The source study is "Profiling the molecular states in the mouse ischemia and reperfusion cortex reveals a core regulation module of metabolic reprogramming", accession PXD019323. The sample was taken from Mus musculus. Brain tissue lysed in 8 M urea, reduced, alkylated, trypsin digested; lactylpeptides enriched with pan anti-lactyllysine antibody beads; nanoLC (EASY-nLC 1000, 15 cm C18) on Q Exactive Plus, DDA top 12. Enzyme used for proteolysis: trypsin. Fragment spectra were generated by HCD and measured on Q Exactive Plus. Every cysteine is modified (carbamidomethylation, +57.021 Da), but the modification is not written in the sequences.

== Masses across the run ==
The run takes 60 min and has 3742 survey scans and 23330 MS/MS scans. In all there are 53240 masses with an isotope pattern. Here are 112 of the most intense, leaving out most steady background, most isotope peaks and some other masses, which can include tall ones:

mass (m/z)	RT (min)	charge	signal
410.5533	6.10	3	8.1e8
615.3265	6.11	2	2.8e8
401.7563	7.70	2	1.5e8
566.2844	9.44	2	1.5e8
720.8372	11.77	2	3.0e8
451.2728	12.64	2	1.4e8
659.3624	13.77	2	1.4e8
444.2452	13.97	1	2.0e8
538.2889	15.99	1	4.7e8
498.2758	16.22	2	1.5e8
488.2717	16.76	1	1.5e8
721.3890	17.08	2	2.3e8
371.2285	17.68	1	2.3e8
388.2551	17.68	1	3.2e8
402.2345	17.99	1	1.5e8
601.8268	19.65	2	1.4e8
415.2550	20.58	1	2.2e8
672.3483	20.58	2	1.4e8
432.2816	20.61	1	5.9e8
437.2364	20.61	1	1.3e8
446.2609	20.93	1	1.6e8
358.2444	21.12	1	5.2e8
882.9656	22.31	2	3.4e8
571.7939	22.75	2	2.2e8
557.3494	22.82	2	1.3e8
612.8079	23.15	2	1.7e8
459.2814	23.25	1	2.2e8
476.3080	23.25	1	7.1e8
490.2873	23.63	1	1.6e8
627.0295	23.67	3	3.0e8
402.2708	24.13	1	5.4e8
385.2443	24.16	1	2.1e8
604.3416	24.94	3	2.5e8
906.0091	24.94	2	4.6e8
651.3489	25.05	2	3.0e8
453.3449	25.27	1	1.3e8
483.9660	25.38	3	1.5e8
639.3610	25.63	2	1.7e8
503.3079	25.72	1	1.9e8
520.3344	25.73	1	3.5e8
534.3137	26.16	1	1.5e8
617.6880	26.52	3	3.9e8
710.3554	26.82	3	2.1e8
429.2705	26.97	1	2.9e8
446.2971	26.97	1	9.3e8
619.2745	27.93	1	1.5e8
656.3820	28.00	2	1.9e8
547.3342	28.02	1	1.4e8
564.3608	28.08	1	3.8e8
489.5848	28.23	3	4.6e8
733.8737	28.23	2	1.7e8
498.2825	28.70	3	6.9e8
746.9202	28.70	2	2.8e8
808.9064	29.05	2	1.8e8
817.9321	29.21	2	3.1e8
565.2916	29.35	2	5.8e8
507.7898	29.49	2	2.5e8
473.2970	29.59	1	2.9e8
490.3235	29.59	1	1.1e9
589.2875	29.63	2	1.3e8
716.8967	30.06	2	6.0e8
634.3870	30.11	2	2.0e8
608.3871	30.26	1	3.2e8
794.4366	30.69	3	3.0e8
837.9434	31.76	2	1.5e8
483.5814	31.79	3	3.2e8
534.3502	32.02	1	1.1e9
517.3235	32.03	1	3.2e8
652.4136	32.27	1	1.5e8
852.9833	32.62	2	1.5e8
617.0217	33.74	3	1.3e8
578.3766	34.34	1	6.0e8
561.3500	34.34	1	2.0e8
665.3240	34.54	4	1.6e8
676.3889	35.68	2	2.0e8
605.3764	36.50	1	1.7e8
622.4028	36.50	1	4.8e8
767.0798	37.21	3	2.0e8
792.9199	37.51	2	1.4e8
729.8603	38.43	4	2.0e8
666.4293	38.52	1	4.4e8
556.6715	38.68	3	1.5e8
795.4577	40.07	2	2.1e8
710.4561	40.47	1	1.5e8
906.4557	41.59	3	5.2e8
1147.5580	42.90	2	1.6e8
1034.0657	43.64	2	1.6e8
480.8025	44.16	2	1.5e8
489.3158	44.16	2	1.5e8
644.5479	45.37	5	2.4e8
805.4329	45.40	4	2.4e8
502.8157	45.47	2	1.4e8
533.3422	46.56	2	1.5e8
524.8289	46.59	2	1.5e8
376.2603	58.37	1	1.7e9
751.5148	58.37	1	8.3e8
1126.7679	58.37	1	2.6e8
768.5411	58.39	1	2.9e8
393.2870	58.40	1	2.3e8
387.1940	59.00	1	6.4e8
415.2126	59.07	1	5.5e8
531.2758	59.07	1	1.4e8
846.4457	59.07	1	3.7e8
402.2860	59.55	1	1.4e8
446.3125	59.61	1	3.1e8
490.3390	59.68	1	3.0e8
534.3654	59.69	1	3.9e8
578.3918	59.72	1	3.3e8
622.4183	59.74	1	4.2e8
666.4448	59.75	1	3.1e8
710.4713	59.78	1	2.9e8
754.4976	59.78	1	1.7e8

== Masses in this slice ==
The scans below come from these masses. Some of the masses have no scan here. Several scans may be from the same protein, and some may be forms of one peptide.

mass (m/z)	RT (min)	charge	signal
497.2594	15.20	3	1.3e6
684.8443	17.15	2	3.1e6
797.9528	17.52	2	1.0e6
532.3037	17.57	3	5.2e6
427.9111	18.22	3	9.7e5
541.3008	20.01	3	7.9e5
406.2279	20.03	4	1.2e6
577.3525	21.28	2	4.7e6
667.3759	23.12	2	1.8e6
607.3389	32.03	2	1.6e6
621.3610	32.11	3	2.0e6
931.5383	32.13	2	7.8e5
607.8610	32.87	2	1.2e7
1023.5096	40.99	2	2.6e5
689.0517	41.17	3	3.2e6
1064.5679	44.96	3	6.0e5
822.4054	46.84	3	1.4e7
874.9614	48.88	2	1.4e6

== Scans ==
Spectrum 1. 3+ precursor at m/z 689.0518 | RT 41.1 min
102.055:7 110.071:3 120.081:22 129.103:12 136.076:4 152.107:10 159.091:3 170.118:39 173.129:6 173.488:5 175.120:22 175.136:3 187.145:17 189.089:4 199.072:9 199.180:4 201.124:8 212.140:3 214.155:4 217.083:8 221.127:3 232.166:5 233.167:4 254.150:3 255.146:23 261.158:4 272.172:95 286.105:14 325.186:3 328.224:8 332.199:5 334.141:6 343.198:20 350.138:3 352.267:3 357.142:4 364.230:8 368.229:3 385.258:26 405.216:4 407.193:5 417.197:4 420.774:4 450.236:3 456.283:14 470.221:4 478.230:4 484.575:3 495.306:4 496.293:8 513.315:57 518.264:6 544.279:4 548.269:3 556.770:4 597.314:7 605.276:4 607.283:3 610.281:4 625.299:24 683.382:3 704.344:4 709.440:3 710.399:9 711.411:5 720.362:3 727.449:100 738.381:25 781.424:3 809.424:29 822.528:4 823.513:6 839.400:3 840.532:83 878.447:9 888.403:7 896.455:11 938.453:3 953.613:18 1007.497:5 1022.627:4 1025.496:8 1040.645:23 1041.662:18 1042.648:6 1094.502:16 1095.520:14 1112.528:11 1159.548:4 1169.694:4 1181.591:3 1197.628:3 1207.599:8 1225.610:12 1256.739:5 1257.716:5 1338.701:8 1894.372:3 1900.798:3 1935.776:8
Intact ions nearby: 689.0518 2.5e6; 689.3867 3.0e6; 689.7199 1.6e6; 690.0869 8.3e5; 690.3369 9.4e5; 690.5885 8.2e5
Interpreted peaks: {"175.120": "y1", "272.172": "y2", "385.258": "y3", "513.315": "y4", "727.449": "y5", "364.230": "y5++", "840.532": "y6", "420.774": "y6++", "953.613": "y7", "1040.645": "y8", "1169.694": "y9", "1256.739": "y10", "407.193": "b3", "478.230": "b4", "625.299": "b5", "738.381": "b6", "809.424": "b7", "405.216": "b7++", "896.455": "b8", "1025.496": "b9", "1112.528": "b10", "556.770": "b10++", "1225.610": "b11", "1338.701": "b12", "255.146": "y2-NH3", "368.229": "y3-NH3", "495.306": "y4-H2O", "496.293": "y4-NH3", "823.513": "y6-NH3", "1022.627": "y8-H2O", "607.283": "b5-H2O", "720.362": "b6-H2O", "878.447": "b8-H2O", "1007.497": "b9-H2O", "1207.599": "b11-H2O", "450.236": "a4", "781.424": "a7", "683.382": "p-NH3+++", "173.129": "internal SL-CO", "189.089": "internal SE-CO", "199.072": "internal SE-H2O", "201.124": "internal SL", "217.083": "internal SE", "328.224": "internal IK[hydroxyisobutyryl]", "332.199": "internal AFL", "334.141": "internal DAF", "343.198": "internal K[hydroxyisobutyryl]Q", "350.138": "internal YDA", "417.197": "internal SESL", "456.283": "internal IK[hydroxyisobutyryl]Q", "102.055": "imm(E)", "120.081": "imm(F)", "136.076": "imm(Y)"}
Top hit: KYDAFLASESLIK[hydroxyisobutyryl]QIPR, fairly confident, 90%
From: Large ribosomal subunit protein uL1 (Rpl10a, P53026)

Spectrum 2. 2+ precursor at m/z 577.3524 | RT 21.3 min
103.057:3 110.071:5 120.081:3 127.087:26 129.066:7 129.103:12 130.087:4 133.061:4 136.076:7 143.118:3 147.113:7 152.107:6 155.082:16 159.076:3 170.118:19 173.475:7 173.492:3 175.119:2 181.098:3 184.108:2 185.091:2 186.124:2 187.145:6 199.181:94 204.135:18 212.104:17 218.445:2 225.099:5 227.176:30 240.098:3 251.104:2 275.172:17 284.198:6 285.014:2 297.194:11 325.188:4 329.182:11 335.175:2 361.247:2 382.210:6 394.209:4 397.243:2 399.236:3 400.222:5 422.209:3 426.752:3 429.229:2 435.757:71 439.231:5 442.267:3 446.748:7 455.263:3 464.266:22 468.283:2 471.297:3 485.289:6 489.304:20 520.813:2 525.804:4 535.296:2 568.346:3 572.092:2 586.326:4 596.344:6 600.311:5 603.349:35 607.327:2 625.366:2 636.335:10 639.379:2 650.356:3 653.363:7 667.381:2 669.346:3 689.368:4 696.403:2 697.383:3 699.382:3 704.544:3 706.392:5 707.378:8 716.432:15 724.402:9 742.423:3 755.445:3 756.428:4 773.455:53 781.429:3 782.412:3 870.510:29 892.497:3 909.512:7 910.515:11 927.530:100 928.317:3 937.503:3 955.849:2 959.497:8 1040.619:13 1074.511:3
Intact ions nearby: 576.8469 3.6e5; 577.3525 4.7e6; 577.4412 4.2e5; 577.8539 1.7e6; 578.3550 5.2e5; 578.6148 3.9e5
Interpreted peaks: {"147.113": "y1", "204.135": "y2", "275.172": "y3", "489.304": "y4", "603.349": "y5", "716.432": "y6", "773.455": "y7", "870.510": "y8", "435.757": "y8++", "927.530": "y9", "464.266": "y9++", "1040.619": "y10", "520.813": "y10++", "227.176": "b2", "284.198": "b3", "129.103": "y1-H2O", "130.087": "y1-NH3", "186.124": "y2-H2O", "471.297": "y4-H2O", "586.326": "y5-NH3", "756.428": "y7-NH3", "199.181": "a2", "568.346": "p-H2O++", "127.087": "internal GP-CO", "129.066": "internal AG", "155.082": "internal GP", "212.104": "internal GPG", "325.188": "internal LGPG", "329.182": "internal NK[hydroxyisobutyryl]", "382.210": "internal PGLN", "400.222": "internal NK[hydroxyisobutyryl]A", "442.267": "internal LNK[hydroxyisobutyryl]", "596.344": "internal PGLNK[hydroxyisobutyryl]", "667.381": "internal PGLNK[hydroxyisobutyryl]A"}
Top hit: ILGPGLNK[hydroxyisobutyryl]AGK, fairly confident, 90%
From: Large ribosomal subunit protein uL1 (Rpl10a, P53026)

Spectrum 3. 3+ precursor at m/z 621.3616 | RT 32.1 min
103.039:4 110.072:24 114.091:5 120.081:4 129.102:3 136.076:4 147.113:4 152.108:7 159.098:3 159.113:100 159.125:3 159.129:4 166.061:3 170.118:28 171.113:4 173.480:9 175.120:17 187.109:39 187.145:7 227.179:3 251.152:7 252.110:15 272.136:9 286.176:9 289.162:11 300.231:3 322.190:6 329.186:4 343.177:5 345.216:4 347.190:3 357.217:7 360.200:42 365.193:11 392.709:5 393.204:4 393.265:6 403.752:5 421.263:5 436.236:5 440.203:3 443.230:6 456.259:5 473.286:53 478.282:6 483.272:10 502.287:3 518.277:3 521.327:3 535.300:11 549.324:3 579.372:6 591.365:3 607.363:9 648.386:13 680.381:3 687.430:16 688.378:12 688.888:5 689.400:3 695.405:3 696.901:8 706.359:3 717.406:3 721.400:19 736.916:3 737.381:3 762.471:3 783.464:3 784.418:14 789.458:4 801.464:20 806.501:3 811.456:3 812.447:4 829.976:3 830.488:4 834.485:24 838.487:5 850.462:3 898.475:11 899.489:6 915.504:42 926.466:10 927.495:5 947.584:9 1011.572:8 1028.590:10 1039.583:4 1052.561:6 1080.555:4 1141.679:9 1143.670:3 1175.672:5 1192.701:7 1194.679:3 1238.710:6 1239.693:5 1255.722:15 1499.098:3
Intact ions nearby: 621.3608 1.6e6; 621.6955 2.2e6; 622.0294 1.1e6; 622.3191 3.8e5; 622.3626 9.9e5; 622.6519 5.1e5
Interpreted peaks: {"175.120": "y1", "289.162": "y2", "360.200": "y3", "473.286": "y4", "687.430": "y5", "801.464": "y6", "915.504": "y7", "1028.590": "y8", "1141.679": "y9", "1255.722": "y10", "696.901": "y11++", "838.487": "y14++", "187.109": "b2", "286.176": "b3", "357.217": "b4", "607.363": "b6", "721.400": "b7", "834.485": "b8", "947.584": "b9", "1175.672": "b11", "695.405": "b12++", "272.136": "y2-NH3", "343.177": "y3-NH3", "456.259": "y4-NH3", "898.475": "y7-NH3", "1011.572": "y8-NH3", "1238.710": "y10-NH3", "688.378": "y11-NH3++", "829.976": "y14-NH3++", "159.113": "a2", "171.113": "internal VA", "227.179": "internal LI", "251.152": "internal LH", "252.110": "internal HN", "322.190": "internal ALH", "329.186": "internal NK[hydroxyisobutyryl]", "365.193": "internal LHN", "436.236": "internal ALHN", "443.230": "internal NNK[hydroxyisobutyryl]", "478.282": "internal LHNL", "110.072": "imm(H)"}
Top hit: SVVALHNLINNK[hydroxyisobutyryl]IANR, fairly confident, 90%
From: 26S proteasome non-ATPase regulatory subunit 7 (Psmd7, P26516)

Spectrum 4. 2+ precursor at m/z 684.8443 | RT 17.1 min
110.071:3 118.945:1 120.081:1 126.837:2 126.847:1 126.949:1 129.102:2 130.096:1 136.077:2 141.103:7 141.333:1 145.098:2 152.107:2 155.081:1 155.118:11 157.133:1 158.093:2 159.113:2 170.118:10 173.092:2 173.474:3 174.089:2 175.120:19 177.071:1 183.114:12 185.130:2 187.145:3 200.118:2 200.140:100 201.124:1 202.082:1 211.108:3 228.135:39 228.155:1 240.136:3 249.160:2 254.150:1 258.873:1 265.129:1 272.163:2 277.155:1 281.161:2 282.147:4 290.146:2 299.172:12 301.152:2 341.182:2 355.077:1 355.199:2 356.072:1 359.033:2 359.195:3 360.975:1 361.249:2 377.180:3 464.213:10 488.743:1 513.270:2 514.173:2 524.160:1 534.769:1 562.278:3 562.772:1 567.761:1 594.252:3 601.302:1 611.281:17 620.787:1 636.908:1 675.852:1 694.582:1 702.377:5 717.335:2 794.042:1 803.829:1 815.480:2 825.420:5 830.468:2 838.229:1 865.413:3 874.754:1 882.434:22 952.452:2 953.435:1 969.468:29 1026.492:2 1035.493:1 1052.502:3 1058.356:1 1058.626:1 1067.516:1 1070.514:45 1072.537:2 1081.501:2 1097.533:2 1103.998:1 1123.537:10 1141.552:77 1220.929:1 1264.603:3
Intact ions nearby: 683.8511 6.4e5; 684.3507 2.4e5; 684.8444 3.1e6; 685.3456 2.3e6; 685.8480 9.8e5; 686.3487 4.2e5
Interpreted peaks: {"175.120": "y1", "290.146": "y2", "377.180": "y3", "464.213": "y4", "611.281": "y5", "825.420": "y6", "882.434": "y7", "969.468": "y8", "1070.514": "y9", "1141.552": "y10", "228.135": "b2", "299.172": "b3", "158.093": "y1-NH3", "594.252": "y5-NH3", "865.413": "y7-NH3", "1052.502": "y9-H2O", "1123.537": "y10-H2O", "562.278": "y10-H2O++", "562.772": "y10-NH3++", "211.108": "b2-NH3", "281.161": "b3-H2O", "282.147": "b3-NH3", "200.140": "a2", "145.098": "internal AT-CO", "155.081": "internal AT-H2O", "157.133": "internal IA-CO", "173.092": "internal AT", "185.130": "internal IA", "272.163": "internal GK[hydroxyisobutyryl]", "341.182": "internal SGK[hydroxyisobutyryl]-H2O", "359.195": "internal SGK[hydroxyisobutyryl]", "120.081": "imm(F)"}
Top hit: NIATSGK[hydroxyisobutyryl]FSSDR, fairly confident, 90%
From: Glycogen phosphorylase, muscle form (Pygm, Q9WUB3)

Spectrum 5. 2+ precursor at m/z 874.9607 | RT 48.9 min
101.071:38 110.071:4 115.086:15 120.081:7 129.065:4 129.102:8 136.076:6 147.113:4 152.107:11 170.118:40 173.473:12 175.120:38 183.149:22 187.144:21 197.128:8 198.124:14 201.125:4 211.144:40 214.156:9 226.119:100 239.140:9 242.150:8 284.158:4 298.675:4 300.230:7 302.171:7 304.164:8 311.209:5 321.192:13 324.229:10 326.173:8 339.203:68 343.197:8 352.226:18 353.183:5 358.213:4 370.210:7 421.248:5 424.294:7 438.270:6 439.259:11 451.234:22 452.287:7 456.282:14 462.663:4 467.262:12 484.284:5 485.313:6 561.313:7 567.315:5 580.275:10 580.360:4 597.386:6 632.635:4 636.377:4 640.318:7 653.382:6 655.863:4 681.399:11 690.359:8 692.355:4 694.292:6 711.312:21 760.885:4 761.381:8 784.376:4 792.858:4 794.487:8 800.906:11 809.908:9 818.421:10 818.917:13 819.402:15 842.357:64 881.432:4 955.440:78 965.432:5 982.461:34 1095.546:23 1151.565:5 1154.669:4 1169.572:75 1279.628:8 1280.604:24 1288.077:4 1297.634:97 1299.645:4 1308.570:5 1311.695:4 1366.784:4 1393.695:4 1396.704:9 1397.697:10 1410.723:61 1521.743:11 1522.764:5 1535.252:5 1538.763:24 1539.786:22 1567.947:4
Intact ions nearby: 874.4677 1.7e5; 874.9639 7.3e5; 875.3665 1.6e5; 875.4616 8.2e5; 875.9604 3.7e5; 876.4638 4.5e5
Interpreted peaks: {"175.120": "y1", "304.164": "y2", "451.234": "y3", "580.275": "y4", "711.312": "y5", "842.357": "y6", "955.440": "y7", "1169.572": "y8", "1297.634": "y9", "1410.723": "y10", "1538.763": "y11", "818.421": "y12++", "211.144": "b2", "339.203": "b3", "452.287": "b4", "794.487": "b6", "694.292": "y5-NH3", "1151.565": "y8-H2O", "1279.628": "y9-H2O", "1280.604": "y9-NH3", "640.318": "y9-H2O++", "1393.695": "y10-NH3", "1521.743": "y11-NH3", "760.885": "y11-H2O++", "761.381": "y11-NH3++", "809.908": "y12-NH3++", "321.192": "b3-H2O", "183.149": "a2", "311.209": "a3", "424.294": "a4", "198.124": "internal PQ-CO", "214.156": "internal QI-CO", "226.119": "internal PQ", "242.150": "internal QI", "343.197": "internal QK[hydroxyisobutyryl]", "370.210": "internal QIQ", "456.282": "internal IQK[hydroxyisobutyryl]", "467.262": "internal PQIQ", "681.399": "internal PQIQK[hydroxyisobutyryl]", "101.071": "imm(Q)", "120.081": "imm(F)", "818.917": "y12++ isotope"}
Top hit: LPQIQK[hydroxyisobutyryl]IMMEFER, fairly confident, 90%
From: Charged multivesicular body protein 2a (Chmp2a, Q9DB34)

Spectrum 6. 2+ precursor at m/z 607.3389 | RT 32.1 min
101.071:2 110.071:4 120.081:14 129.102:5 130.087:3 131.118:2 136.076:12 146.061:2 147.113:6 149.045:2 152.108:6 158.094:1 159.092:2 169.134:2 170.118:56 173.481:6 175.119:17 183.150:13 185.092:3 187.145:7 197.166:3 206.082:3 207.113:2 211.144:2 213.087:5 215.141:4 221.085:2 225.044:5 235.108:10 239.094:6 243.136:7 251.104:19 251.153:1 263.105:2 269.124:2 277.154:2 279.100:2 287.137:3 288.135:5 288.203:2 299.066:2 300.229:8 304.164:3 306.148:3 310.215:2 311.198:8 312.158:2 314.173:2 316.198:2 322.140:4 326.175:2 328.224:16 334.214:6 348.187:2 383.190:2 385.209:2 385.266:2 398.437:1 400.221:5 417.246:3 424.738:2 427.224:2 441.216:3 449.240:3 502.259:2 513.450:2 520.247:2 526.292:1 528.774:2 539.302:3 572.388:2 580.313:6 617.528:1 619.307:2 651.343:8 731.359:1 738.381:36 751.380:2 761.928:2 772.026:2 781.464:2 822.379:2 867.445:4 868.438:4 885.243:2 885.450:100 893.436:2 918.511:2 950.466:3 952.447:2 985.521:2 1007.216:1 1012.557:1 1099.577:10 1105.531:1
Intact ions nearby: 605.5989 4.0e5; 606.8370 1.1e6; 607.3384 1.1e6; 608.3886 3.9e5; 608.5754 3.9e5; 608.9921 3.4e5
Interpreted peaks: {"175.119": "y1", "304.164": "y2", "417.246": "y3", "580.313": "y4", "651.343": "y5", "326.175": "y5++", "738.381": "y6", "885.450": "y7", "1099.577": "y8", "328.224": "b2", "158.094": "y1-NH3", "287.137": "y2-NH3", "400.221": "y3-NH3", "867.445": "y7-H2O", "310.215": "b2-H2O", "311.198": "b2-NH3", "300.229": "a2", "207.113": "internal FS-CO", "215.141": "internal LE-CO", "235.108": "internal FS", "243.136": "internal LE", "277.154": "internal YL", "288.135": "internal FSA-H2O", "306.148": "internal FSA", "322.140": "internal SAY", "449.240": "internal K[hydroxyisobutyryl]FS", "120.081": "imm(F)", "136.076": "imm(Y)"}
Top hit: LK[hydroxyisobutyryl]FSAYLER with an M+1 precursor, fairly confident, 90%
From: Glycogen phosphorylase, muscle form (Pygm, Q9WUB3)

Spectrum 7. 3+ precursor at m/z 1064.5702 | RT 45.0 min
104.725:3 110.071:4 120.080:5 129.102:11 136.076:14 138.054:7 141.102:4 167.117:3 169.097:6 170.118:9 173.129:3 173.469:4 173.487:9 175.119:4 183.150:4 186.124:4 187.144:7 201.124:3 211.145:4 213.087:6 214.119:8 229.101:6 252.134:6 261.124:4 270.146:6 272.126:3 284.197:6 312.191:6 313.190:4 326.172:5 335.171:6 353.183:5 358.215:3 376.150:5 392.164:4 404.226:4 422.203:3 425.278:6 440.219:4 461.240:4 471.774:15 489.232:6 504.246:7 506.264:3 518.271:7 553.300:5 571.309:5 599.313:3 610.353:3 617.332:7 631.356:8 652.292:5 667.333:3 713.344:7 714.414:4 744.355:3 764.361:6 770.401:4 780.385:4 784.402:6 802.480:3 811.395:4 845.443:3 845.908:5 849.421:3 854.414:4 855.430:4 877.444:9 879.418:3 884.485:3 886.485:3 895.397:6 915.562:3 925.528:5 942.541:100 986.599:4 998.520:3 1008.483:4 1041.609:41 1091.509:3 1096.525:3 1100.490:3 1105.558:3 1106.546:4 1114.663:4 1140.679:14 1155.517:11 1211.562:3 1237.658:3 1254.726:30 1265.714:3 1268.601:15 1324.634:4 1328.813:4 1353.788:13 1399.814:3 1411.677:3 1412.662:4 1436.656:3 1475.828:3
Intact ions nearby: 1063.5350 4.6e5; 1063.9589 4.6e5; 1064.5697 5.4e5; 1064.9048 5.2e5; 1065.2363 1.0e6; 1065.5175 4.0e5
Interpreted peaks: {"175.119": "y1", "404.226": "y4", "518.271": "y5", "631.356": "y6", "942.541": "y8", "471.774": "y8++", "1041.609": "y9", "1140.679": "y10", "1254.726": "y11", "1353.788": "y12", "211.145": "b2", "326.172": "b3", "489.232": "b4", "617.332": "b5", "877.444": "b7", "1268.601": "b10", "599.313": "b5-H2O", "811.395": "b14-NH3++", "854.414": "b15-H2O++", "183.150": "a2", "461.240": "a4", "141.102": "internal PA-CO", "169.097": "internal PA", "173.129": "internal SL-CO", "186.124": "internal VN-CO", "201.124": "internal SL", "213.087": "internal PD", "214.119": "internal VN", "229.101": "internal PM", "252.134": "internal PAT-H2O", "261.124": "internal PY", "270.146": "internal PAT", "284.197": "internal PK[hydroxyisobutyryl]-CO", "312.191": "internal PK[hydroxyisobutyryl]", "313.190": "internal VNV", "376.150": "internal PDY", "392.164": "internal YPM", "425.278": "internal PK[hydroxyisobutyryl]L", "504.246": "internal PDYK", "571.309": "internal PATTSL", "764.361": "internal PDYKPY", "136.076": "imm(Y)"}
Top hit: LPDYKPYPMYPATTSLVNVVPK[hydroxyisobutyryl]LNATGR, fairly confident, 90%
From: Cyclin-dependent kinase 5 (Cdk5, P49615)

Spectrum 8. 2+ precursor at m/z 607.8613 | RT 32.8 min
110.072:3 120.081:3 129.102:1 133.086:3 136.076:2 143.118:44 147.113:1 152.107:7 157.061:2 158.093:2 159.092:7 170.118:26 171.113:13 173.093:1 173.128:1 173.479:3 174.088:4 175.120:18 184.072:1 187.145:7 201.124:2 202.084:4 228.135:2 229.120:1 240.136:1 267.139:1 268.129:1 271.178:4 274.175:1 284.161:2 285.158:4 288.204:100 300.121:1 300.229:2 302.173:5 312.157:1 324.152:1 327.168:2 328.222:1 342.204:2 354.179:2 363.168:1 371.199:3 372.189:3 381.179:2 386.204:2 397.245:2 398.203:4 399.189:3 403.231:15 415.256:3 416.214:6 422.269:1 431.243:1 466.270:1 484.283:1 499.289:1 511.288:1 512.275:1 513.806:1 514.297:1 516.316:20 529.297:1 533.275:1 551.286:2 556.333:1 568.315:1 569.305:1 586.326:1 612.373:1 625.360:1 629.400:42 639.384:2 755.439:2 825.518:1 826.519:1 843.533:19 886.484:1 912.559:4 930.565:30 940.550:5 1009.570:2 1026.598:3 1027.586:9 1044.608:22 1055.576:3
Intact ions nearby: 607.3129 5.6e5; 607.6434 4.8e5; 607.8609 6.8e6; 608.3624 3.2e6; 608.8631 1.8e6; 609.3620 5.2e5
Interpreted peaks: {"175.120": "y1", "288.204": "y2", "403.231": "y3", "516.316": "y4", "629.400": "y5", "843.533": "y6", "422.269": "y6++", "930.565": "y7", "1044.608": "y8", "171.113": "b2", "285.158": "b3", "372.189": "b4", "586.326": "b5", "158.093": "y1-NH3", "271.178": "y2-NH3", "386.204": "y3-NH3", "499.289": "y4-NH3", "612.373": "y5-NH3", "825.518": "y6-H2O", "912.559": "y7-H2O", "1026.598": "y8-H2O", "1027.586": "y8-NH3", "513.806": "y8-H2O++", "514.297": "y8-NH3++", "268.129": "b3-NH3", "354.179": "b4-H2O", "568.315": "b5-H2O", "143.118": "a2", "174.088": "internal NS-CO", "184.072": "internal NS-H2O", "201.124": "internal LD-CO", "202.084": "internal NS", "228.135": "internal LN", "229.120": "internal LD", "274.175": "internal SK[hydroxyisobutyryl]-CO", "284.161": "internal SK[hydroxyisobutyryl]-H2O", "300.229": "internal K[hydroxyisobutyryl]L-CO", "302.173": "internal SK[hydroxyisobutyryl]", "328.222": "internal K[hydroxyisobutyryl]L", "342.204": "internal LLD", "397.245": "internal SK[hydroxyisobutyryl]L-H2O", "398.203": "internal NSK[hydroxyisobutyryl]-H2O", "415.256": "internal SK[hydroxyisobutyryl]L", "416.214": "internal NSK[hydroxyisobutyryl]", "529.297": "internal LNSK[hydroxyisobutyryl]", "556.333": "internal K[hydroxyisobutyryl]LLD"}
Top hit: GLNSK[hydroxyisobutyryl]LLDIR, fairly confident, 90%
From: 26S proteasome non-ATPase regulatory subunit 7 (Psmd7, P26516)

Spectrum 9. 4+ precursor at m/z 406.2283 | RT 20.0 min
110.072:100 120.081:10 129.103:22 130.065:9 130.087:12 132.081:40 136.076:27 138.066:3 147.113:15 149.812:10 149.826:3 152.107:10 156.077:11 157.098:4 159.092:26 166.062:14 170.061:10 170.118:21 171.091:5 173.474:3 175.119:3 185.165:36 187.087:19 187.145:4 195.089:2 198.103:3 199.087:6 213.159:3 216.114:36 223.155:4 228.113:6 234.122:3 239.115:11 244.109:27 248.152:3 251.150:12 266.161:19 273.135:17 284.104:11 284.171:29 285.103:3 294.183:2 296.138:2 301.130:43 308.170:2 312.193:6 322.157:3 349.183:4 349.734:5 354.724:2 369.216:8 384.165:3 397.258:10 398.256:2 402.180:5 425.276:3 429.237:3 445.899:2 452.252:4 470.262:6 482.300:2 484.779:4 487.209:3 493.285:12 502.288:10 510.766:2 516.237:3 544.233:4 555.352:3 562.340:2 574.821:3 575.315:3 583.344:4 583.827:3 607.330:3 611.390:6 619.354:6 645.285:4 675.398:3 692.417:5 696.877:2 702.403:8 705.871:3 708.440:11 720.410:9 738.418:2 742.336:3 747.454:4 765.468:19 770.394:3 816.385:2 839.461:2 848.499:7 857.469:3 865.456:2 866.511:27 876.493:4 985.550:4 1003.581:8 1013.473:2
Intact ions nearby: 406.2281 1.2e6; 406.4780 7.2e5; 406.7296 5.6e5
Interpreted peaks: {"147.113": "y1", "284.171": "y2", "397.258": "y3", "611.390": "y4", "708.440": "y5", "354.724": "y5++", "765.468": "y6", "866.511": "y7", "1003.581": "y8", "502.288": "y8++", "583.827": "y9++", "213.159": "b2", "129.103": "y1-H2O", "130.087": "y1-NH3", "266.161": "y2-H2O", "848.499": "y7-H2O", "985.550": "y8-H2O", "493.285": "y8-H2O++", "574.821": "y9-H2O++", "575.315": "y9-NH3++", "185.165": "a2", "296.138": "internal HTG", "369.216": "internal GPK[hydroxyisobutyryl]", "384.165": "internal YHT-H2O", "402.180": "internal YHT", "425.276": "internal PK[hydroxyisobutyryl]L", "470.262": "internal TGPK[hydroxyisobutyryl]", "482.300": "internal GPK[hydroxyisobutyryl]L", "487.209": "internal WYH", "544.233": "internal GWYH", "110.072": "imm(H)", "136.076": "imm(Y)", "159.092": "imm(W)"}
Top hit: IVGWYHTGPK[hydroxyisobutyryl]LHK, fairly confident, 90%
From: 26S proteasome non-ATPase regulatory subunit 7 (Psmd7, P26516)

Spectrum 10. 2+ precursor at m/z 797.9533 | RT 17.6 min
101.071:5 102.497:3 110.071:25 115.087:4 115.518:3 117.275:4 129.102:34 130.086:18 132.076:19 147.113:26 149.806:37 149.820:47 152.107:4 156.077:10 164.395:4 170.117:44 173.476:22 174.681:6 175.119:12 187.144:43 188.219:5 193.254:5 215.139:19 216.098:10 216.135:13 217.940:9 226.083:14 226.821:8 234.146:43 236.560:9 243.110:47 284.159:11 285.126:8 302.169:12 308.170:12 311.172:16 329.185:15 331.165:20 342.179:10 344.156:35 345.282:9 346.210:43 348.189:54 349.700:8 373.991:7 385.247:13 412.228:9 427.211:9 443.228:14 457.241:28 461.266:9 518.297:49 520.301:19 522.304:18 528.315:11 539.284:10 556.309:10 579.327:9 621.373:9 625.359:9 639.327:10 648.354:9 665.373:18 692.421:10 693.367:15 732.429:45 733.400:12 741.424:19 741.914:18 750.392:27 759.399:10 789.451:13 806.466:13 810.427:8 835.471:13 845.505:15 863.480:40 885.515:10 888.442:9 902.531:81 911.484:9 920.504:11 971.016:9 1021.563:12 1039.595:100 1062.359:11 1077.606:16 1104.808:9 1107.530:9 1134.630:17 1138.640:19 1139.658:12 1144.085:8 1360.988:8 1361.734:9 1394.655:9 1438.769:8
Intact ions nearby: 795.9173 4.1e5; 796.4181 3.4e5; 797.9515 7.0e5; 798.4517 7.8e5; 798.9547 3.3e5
Interpreted peaks: {"147.113": "y1", "234.146": "y2", "348.189": "y3", "461.266": "y4", "518.297": "y5", "732.429": "y6", "845.505": "y7", "902.531": "y8", "1039.595": "y9", "520.301": "y9++", "1138.640": "y10", "215.139": "b2", "329.185": "b3", "457.241": "b4", "556.309": "b5", "693.367": "b6", "750.392": "b7", "863.480": "b8", "1077.606": "b9", "1134.630": "b10", "1361.734": "b12", "129.102": "y1-H2O", "130.086": "y1-NH3", "216.135": "y2-H2O", "331.165": "y3-NH3", "885.515": "y8-NH3", "1021.563": "y9-H2O", "625.359": "y11-NH3++", "311.172": "b3-H2O", "539.284": "b5-NH3", "187.144": "a2", "528.315": "a5", "665.373": "a6", "789.451": "p-NH3++", "216.098": "internal TN", "243.110": "internal NQ", "308.170": "internal HGL", "342.179": "internal NQV", "344.156": "internal TNQ", "385.247": "internal GLK[hydroxyisobutyryl]", "443.228": "internal TNQV", "522.304": "internal HGLK[hydroxyisobutyryl]", "101.071": "imm(Q)", "110.071": "imm(H)"}
Top hit: ITNQVHGLK[hydroxyisobutyryl]GLNSK, fairly confident, 90%
From: 26S proteasome non-ATPase regulatory subunit 7 (Psmd7, P26516)

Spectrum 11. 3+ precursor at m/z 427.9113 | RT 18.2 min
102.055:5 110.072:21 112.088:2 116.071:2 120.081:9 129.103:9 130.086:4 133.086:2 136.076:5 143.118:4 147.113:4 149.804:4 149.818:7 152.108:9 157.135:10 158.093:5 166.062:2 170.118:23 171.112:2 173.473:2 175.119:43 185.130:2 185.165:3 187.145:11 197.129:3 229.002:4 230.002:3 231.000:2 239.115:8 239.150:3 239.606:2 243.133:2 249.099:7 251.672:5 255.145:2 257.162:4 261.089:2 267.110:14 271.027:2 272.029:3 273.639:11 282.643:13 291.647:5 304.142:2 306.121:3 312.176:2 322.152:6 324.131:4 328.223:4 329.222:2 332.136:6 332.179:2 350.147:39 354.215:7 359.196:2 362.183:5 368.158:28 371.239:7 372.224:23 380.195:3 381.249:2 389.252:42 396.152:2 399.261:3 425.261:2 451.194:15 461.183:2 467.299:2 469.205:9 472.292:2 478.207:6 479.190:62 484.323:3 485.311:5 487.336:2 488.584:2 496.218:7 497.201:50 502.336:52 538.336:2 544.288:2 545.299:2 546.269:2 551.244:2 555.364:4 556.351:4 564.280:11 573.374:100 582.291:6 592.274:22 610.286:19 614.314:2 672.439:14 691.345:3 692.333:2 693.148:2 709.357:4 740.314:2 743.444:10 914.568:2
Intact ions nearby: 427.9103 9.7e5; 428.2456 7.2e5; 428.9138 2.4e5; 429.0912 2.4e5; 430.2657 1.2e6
Interpreted peaks: {"175.119": "y1", "389.252": "y2", "502.336": "y3", "251.672": "y3++", "573.374": "y4", "672.439": "y5", "914.568": "y7", "368.158": "b3", "497.201": "b4", "610.286": "b5", "709.357": "b6", "158.093": "y1-NH3", "371.239": "y2-H2O", "372.224": "y2-NH3", "484.323": "y3-H2O", "485.311": "y3-NH3", "555.364": "y4-H2O", "556.351": "y4-NH3", "350.147": "b3-H2O", "479.190": "b4-H2O", "592.274": "b5-H2O", "691.345": "b6-H2O", "545.299": "b9-H2O++", "102.055": "a1", "469.205": "a4", "582.291": "a5", "143.118": "internal VA-CO", "157.135": "internal AL-CO", "171.112": "internal VA", "185.130": "internal AL", "239.115": "internal TH", "243.133": "internal EI", "249.099": "internal HE-H2O", "267.110": "internal HE", "328.223": "internal LK[hydroxyisobutyryl]", "362.183": "internal HEI-H2O", "380.195": "internal HEI", "399.261": "internal ALK[hydroxyisobutyryl]", "110.072": "imm(H)", "112.088": "imm(R-NH3)"}
Top hit: ETHEIVALK[hydroxyisobutyryl]R, fairly confident, 90%
From: Cyclin-dependent kinase 5 (Cdk5, P49615)

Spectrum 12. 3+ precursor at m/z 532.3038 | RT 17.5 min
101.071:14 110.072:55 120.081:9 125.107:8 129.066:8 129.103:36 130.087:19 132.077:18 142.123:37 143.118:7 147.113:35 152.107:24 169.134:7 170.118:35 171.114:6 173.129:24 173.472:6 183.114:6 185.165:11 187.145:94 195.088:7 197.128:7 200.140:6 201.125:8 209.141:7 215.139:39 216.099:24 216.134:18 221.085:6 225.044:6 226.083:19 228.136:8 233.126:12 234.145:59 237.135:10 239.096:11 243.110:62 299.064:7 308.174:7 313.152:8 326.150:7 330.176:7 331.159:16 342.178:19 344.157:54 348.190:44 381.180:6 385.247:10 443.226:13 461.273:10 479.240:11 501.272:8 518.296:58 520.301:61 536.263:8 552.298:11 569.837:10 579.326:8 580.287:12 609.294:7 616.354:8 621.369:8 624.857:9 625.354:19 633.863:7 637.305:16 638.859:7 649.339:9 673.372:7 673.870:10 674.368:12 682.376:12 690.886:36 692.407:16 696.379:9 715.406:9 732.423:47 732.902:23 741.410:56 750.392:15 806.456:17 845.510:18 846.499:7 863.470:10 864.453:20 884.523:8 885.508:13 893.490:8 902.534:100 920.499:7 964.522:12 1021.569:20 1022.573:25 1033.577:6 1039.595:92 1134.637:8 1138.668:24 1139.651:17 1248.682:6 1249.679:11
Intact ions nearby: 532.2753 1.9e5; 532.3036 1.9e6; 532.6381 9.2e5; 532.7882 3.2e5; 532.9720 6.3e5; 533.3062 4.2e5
The same neutral mass as scan 10, in a different charge state and at about the same time. Recurring here: scan 10's y3, y4, y5, y6, y7, y8, y9 and y9++.
Interpreted peaks: {"147.113": "y1", "234.145": "y2", "348.190": "y3", "461.273": "y4", "518.296": "y5", "732.423": "y6", "845.510": "y7", "902.534": "y8", "1039.595": "y9", "520.301": "y9++", "1138.668": "y10", "569.837": "y10++", "633.863": "y11++", "690.886": "y12++", "741.410": "y13++", "215.139": "b2", "750.392": "b7", "863.470": "b8", "1134.637": "b10", "129.103": "y1-H2O", "130.087": "y1-NH3", "216.134": "y2-H2O", "330.176": "y3-H2O", "331.159": "y3-NH3", "501.272": "y5-NH3", "715.406": "y6-NH3", "884.523": "y8-H2O", "885.508": "y8-NH3", "1022.573": "y9-NH3", "624.857": "y11-H2O++", "625.354": "y11-NH3++", "682.376": "y12-NH3++", "732.902": "y13-NH3++", "197.128": "b2-H2O", "187.145": "a2", "143.118": "internal GL-CO", "171.114": "internal GL", "195.088": "internal HG", "200.140": "internal QV-CO", "209.141": "internal VH-CO", "216.099": "internal TN", "228.136": "internal QV", "237.135": "internal VH", "243.110": "internal NQ", "308.174": "internal HGL", "342.178": "internal NQV", "344.157": "internal TNQ", "385.247": "internal GLK[hydroxyisobutyryl]", "443.226": "internal TNQV", "479.240": "internal NQVH", "101.071": "imm(Q)", "110.072": "imm(H)"}
Top hit: ITNQVHGLK[hydroxyisobutyryl]GLNSK, fairly confident, 90%
From: 26S proteasome non-ATPase regulatory subunit 7 (Psmd7, P26516)

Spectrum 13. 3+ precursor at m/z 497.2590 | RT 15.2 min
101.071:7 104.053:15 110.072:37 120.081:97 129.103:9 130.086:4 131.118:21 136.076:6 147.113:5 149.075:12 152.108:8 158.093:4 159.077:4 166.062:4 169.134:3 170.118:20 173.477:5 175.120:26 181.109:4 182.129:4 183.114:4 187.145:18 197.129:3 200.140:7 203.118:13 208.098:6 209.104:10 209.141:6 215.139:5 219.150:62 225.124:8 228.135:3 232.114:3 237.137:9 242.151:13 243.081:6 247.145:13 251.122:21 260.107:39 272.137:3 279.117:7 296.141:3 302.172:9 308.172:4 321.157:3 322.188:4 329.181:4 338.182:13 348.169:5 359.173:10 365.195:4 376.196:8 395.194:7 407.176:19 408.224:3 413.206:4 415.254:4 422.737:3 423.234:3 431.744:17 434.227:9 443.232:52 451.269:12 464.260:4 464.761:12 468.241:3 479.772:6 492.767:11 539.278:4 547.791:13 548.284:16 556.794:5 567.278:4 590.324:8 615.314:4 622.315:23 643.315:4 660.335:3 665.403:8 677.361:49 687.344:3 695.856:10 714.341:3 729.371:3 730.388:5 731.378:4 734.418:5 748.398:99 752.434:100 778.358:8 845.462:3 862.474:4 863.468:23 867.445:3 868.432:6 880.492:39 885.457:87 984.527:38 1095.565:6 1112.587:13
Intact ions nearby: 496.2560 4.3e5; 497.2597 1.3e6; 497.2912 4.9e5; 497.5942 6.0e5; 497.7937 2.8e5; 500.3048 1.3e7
Interpreted peaks: {"175.120": "y1", "376.196": "y3", "590.324": "y4", "677.361": "y5", "748.398": "y6", "885.457": "y7", "443.232": "y7++", "984.527": "y8", "492.767": "y8++", "1112.587": "y9", "556.794": "y9++", "622.315": "y10++", "695.856": "y11++", "247.145": "b2", "158.093": "y1-NH3", "272.137": "y2-NH3", "359.173": "y3-NH3", "660.335": "y5-NH3", "730.388": "y6-H2O", "731.378": "y6-NH3", "867.445": "y7-H2O", "868.432": "y7-NH3", "434.227": "y7-H2O++", "1095.565": "y9-NH3", "547.791": "y9-H2O++", "548.284": "y9-NH3++", "687.344": "y11-NH3++", "219.150": "a2", "159.077": "internal AS", "181.109": "internal HA-CO", "200.140": "internal QV-CO", "209.104": "internal HA", "209.141": "internal VH-CO", "228.135": "internal QV", "232.114": "internal MQ-CO", "237.137": "internal VH", "251.122": "internal FM-CO", "260.107": "internal MQ", "279.117": "internal FM", "302.172": "internal SK[hydroxyisobutyryl]", "308.172": "internal VHA", "365.195": "internal QVH", "407.176": "internal FMQ", "101.071": "imm(Q)", "104.053": "imm(M)", "110.072": "imm(H)", "120.081": "imm(F)"}
Top hit: VFMQVHASK[hydroxyisobutyryl]SNR, fairly confident, 90%
From: Mitochondrial adenyl nucleotide antiporter SLC25A23 (Slc25a23, Q6GQS1)

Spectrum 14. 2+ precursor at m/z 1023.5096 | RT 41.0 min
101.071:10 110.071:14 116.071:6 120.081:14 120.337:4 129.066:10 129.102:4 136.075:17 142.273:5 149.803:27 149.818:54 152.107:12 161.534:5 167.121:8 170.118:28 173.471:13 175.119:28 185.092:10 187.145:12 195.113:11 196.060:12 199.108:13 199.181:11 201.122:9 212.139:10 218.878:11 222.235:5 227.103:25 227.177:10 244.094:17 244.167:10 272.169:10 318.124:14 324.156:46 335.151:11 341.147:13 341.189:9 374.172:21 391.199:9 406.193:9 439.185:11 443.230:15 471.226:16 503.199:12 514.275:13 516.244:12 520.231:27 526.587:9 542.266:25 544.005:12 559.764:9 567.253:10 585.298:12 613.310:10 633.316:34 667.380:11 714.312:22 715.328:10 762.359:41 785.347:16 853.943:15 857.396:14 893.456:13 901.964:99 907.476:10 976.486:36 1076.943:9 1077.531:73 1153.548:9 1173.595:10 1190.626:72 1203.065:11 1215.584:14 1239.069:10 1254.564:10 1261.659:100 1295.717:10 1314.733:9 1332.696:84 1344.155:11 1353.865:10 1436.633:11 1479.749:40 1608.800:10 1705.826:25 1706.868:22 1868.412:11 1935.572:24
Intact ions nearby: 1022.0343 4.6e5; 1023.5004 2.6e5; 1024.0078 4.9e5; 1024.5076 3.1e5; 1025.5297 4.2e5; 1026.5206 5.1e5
Interpreted peaks: {"175.119": "y1", "335.151": "y2", "406.193": "y3", "520.231": "y4", "633.316": "y5", "762.359": "y6", "976.486": "y7", "1077.531": "y8", "1190.626": "y9", "1261.659": "y10", "1332.696": "y11", "1479.749": "y12", "1608.800": "y13", "901.964": "y15++", "129.066": "b2", "244.094": "b3", "341.147": "b4", "714.312": "b7", "785.347": "b8", "318.124": "y2-NH3", "503.199": "y4-NH3", "1173.595": "y9-NH3", "893.456": "y15-NH3++", "101.071": "a2", "195.113": "internal PP", "199.108": "internal PE-CO", "227.103": "internal PE", "324.156": "internal PPE", "374.172": "internal PEF", "439.185": "internal DPPE", "471.226": "internal PPEF", "516.244": "internal PEFAA", "542.266": "internal PPEFA", "120.081": "imm(F)"}
Top hit: GADPPEFAALTK[hydroxyisobutyryl]ELNACR, fairly confident, 90%
From: Liprin-alpha-2 (Ppfia2, Q8BSS9)

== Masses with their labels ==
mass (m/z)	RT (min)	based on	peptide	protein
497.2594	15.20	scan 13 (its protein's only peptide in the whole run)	VFMQVHASK[hydroxyisobutyryl]SNR	Slc25a23 (rests on one peptide)
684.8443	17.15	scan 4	NIATSGK[hydroxyisobutyryl]FSSDR	Pygm
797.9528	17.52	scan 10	ITNQVHGLK[hydroxyisobutyryl]GLNSK	Psmd7
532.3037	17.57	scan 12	ITNQVHGLK[hydroxyisobutyryl]GLNSK	Psmd7
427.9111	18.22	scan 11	ETHEIVALK[hydroxyisobutyryl]R	Cdk5
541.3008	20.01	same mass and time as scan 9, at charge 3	IVGWYHTGPK[hydroxyisobutyryl]LHK	Psmd7
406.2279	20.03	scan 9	IVGWYHTGPK[hydroxyisobutyryl]LHK	Psmd7
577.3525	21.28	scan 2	ILGPGLNK[hydroxyisobutyryl]AGK	Rpl10a
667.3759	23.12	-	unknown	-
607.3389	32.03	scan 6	LK[hydroxyisobutyryl]FSAYLER with an M+1 precursor	Pygm
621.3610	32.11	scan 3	SVVALHNLINNK[hydroxyisobutyryl]IANR	Psmd7
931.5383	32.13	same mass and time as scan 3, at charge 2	SVVALHNLINNK[hydroxyisobutyryl]IANR	Psmd7
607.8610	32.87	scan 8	GLNSK[hydroxyisobutyryl]LLDIR	Psmd7
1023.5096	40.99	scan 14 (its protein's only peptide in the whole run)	GADPPEFAALTK[hydroxyisobutyryl]ELNACR	Ppfia2 (rests on one peptide)
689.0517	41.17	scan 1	KYDAFLASESLIK[hydroxyisobutyryl]QIPR	Rpl10a
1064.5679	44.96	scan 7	LPDYKPYPMYPATTSLVNVVPK[hydroxyisobutyryl]LNATGR	Cdk5
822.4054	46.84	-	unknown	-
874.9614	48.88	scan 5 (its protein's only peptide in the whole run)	LPQIQK[hydroxyisobutyryl]IMMEFER	Chmp2a (rests on one peptide)

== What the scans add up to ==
- Scans 1 and 2: 2 peptides of Large ribosomal subunit protein uL1 (Rpl10a, P53026). These scans cover residues 106-133 of its 217 residues.
- Scans 3, 8, 9, 10 and 12: 4 peptides of 26S proteasome non-ATPase regulatory subunit 7 (Psmd7, P26516). These scans cover residues 91-103, 191-209 and 268-283 of its 321 residues.
- Scans 4 and 6: 2 peptides of Glycogen phosphorylase, muscle form (Pygm, Q9WUB3). These scans cover residues 544-552 and 805-816 of its 842 residues.
- Scans 7 and 11: 2 peptides of Cyclin-dependent kinase 5 (Cdk5, P49615). These scans cover residues 25-34 and 233-260 of its 292 residues.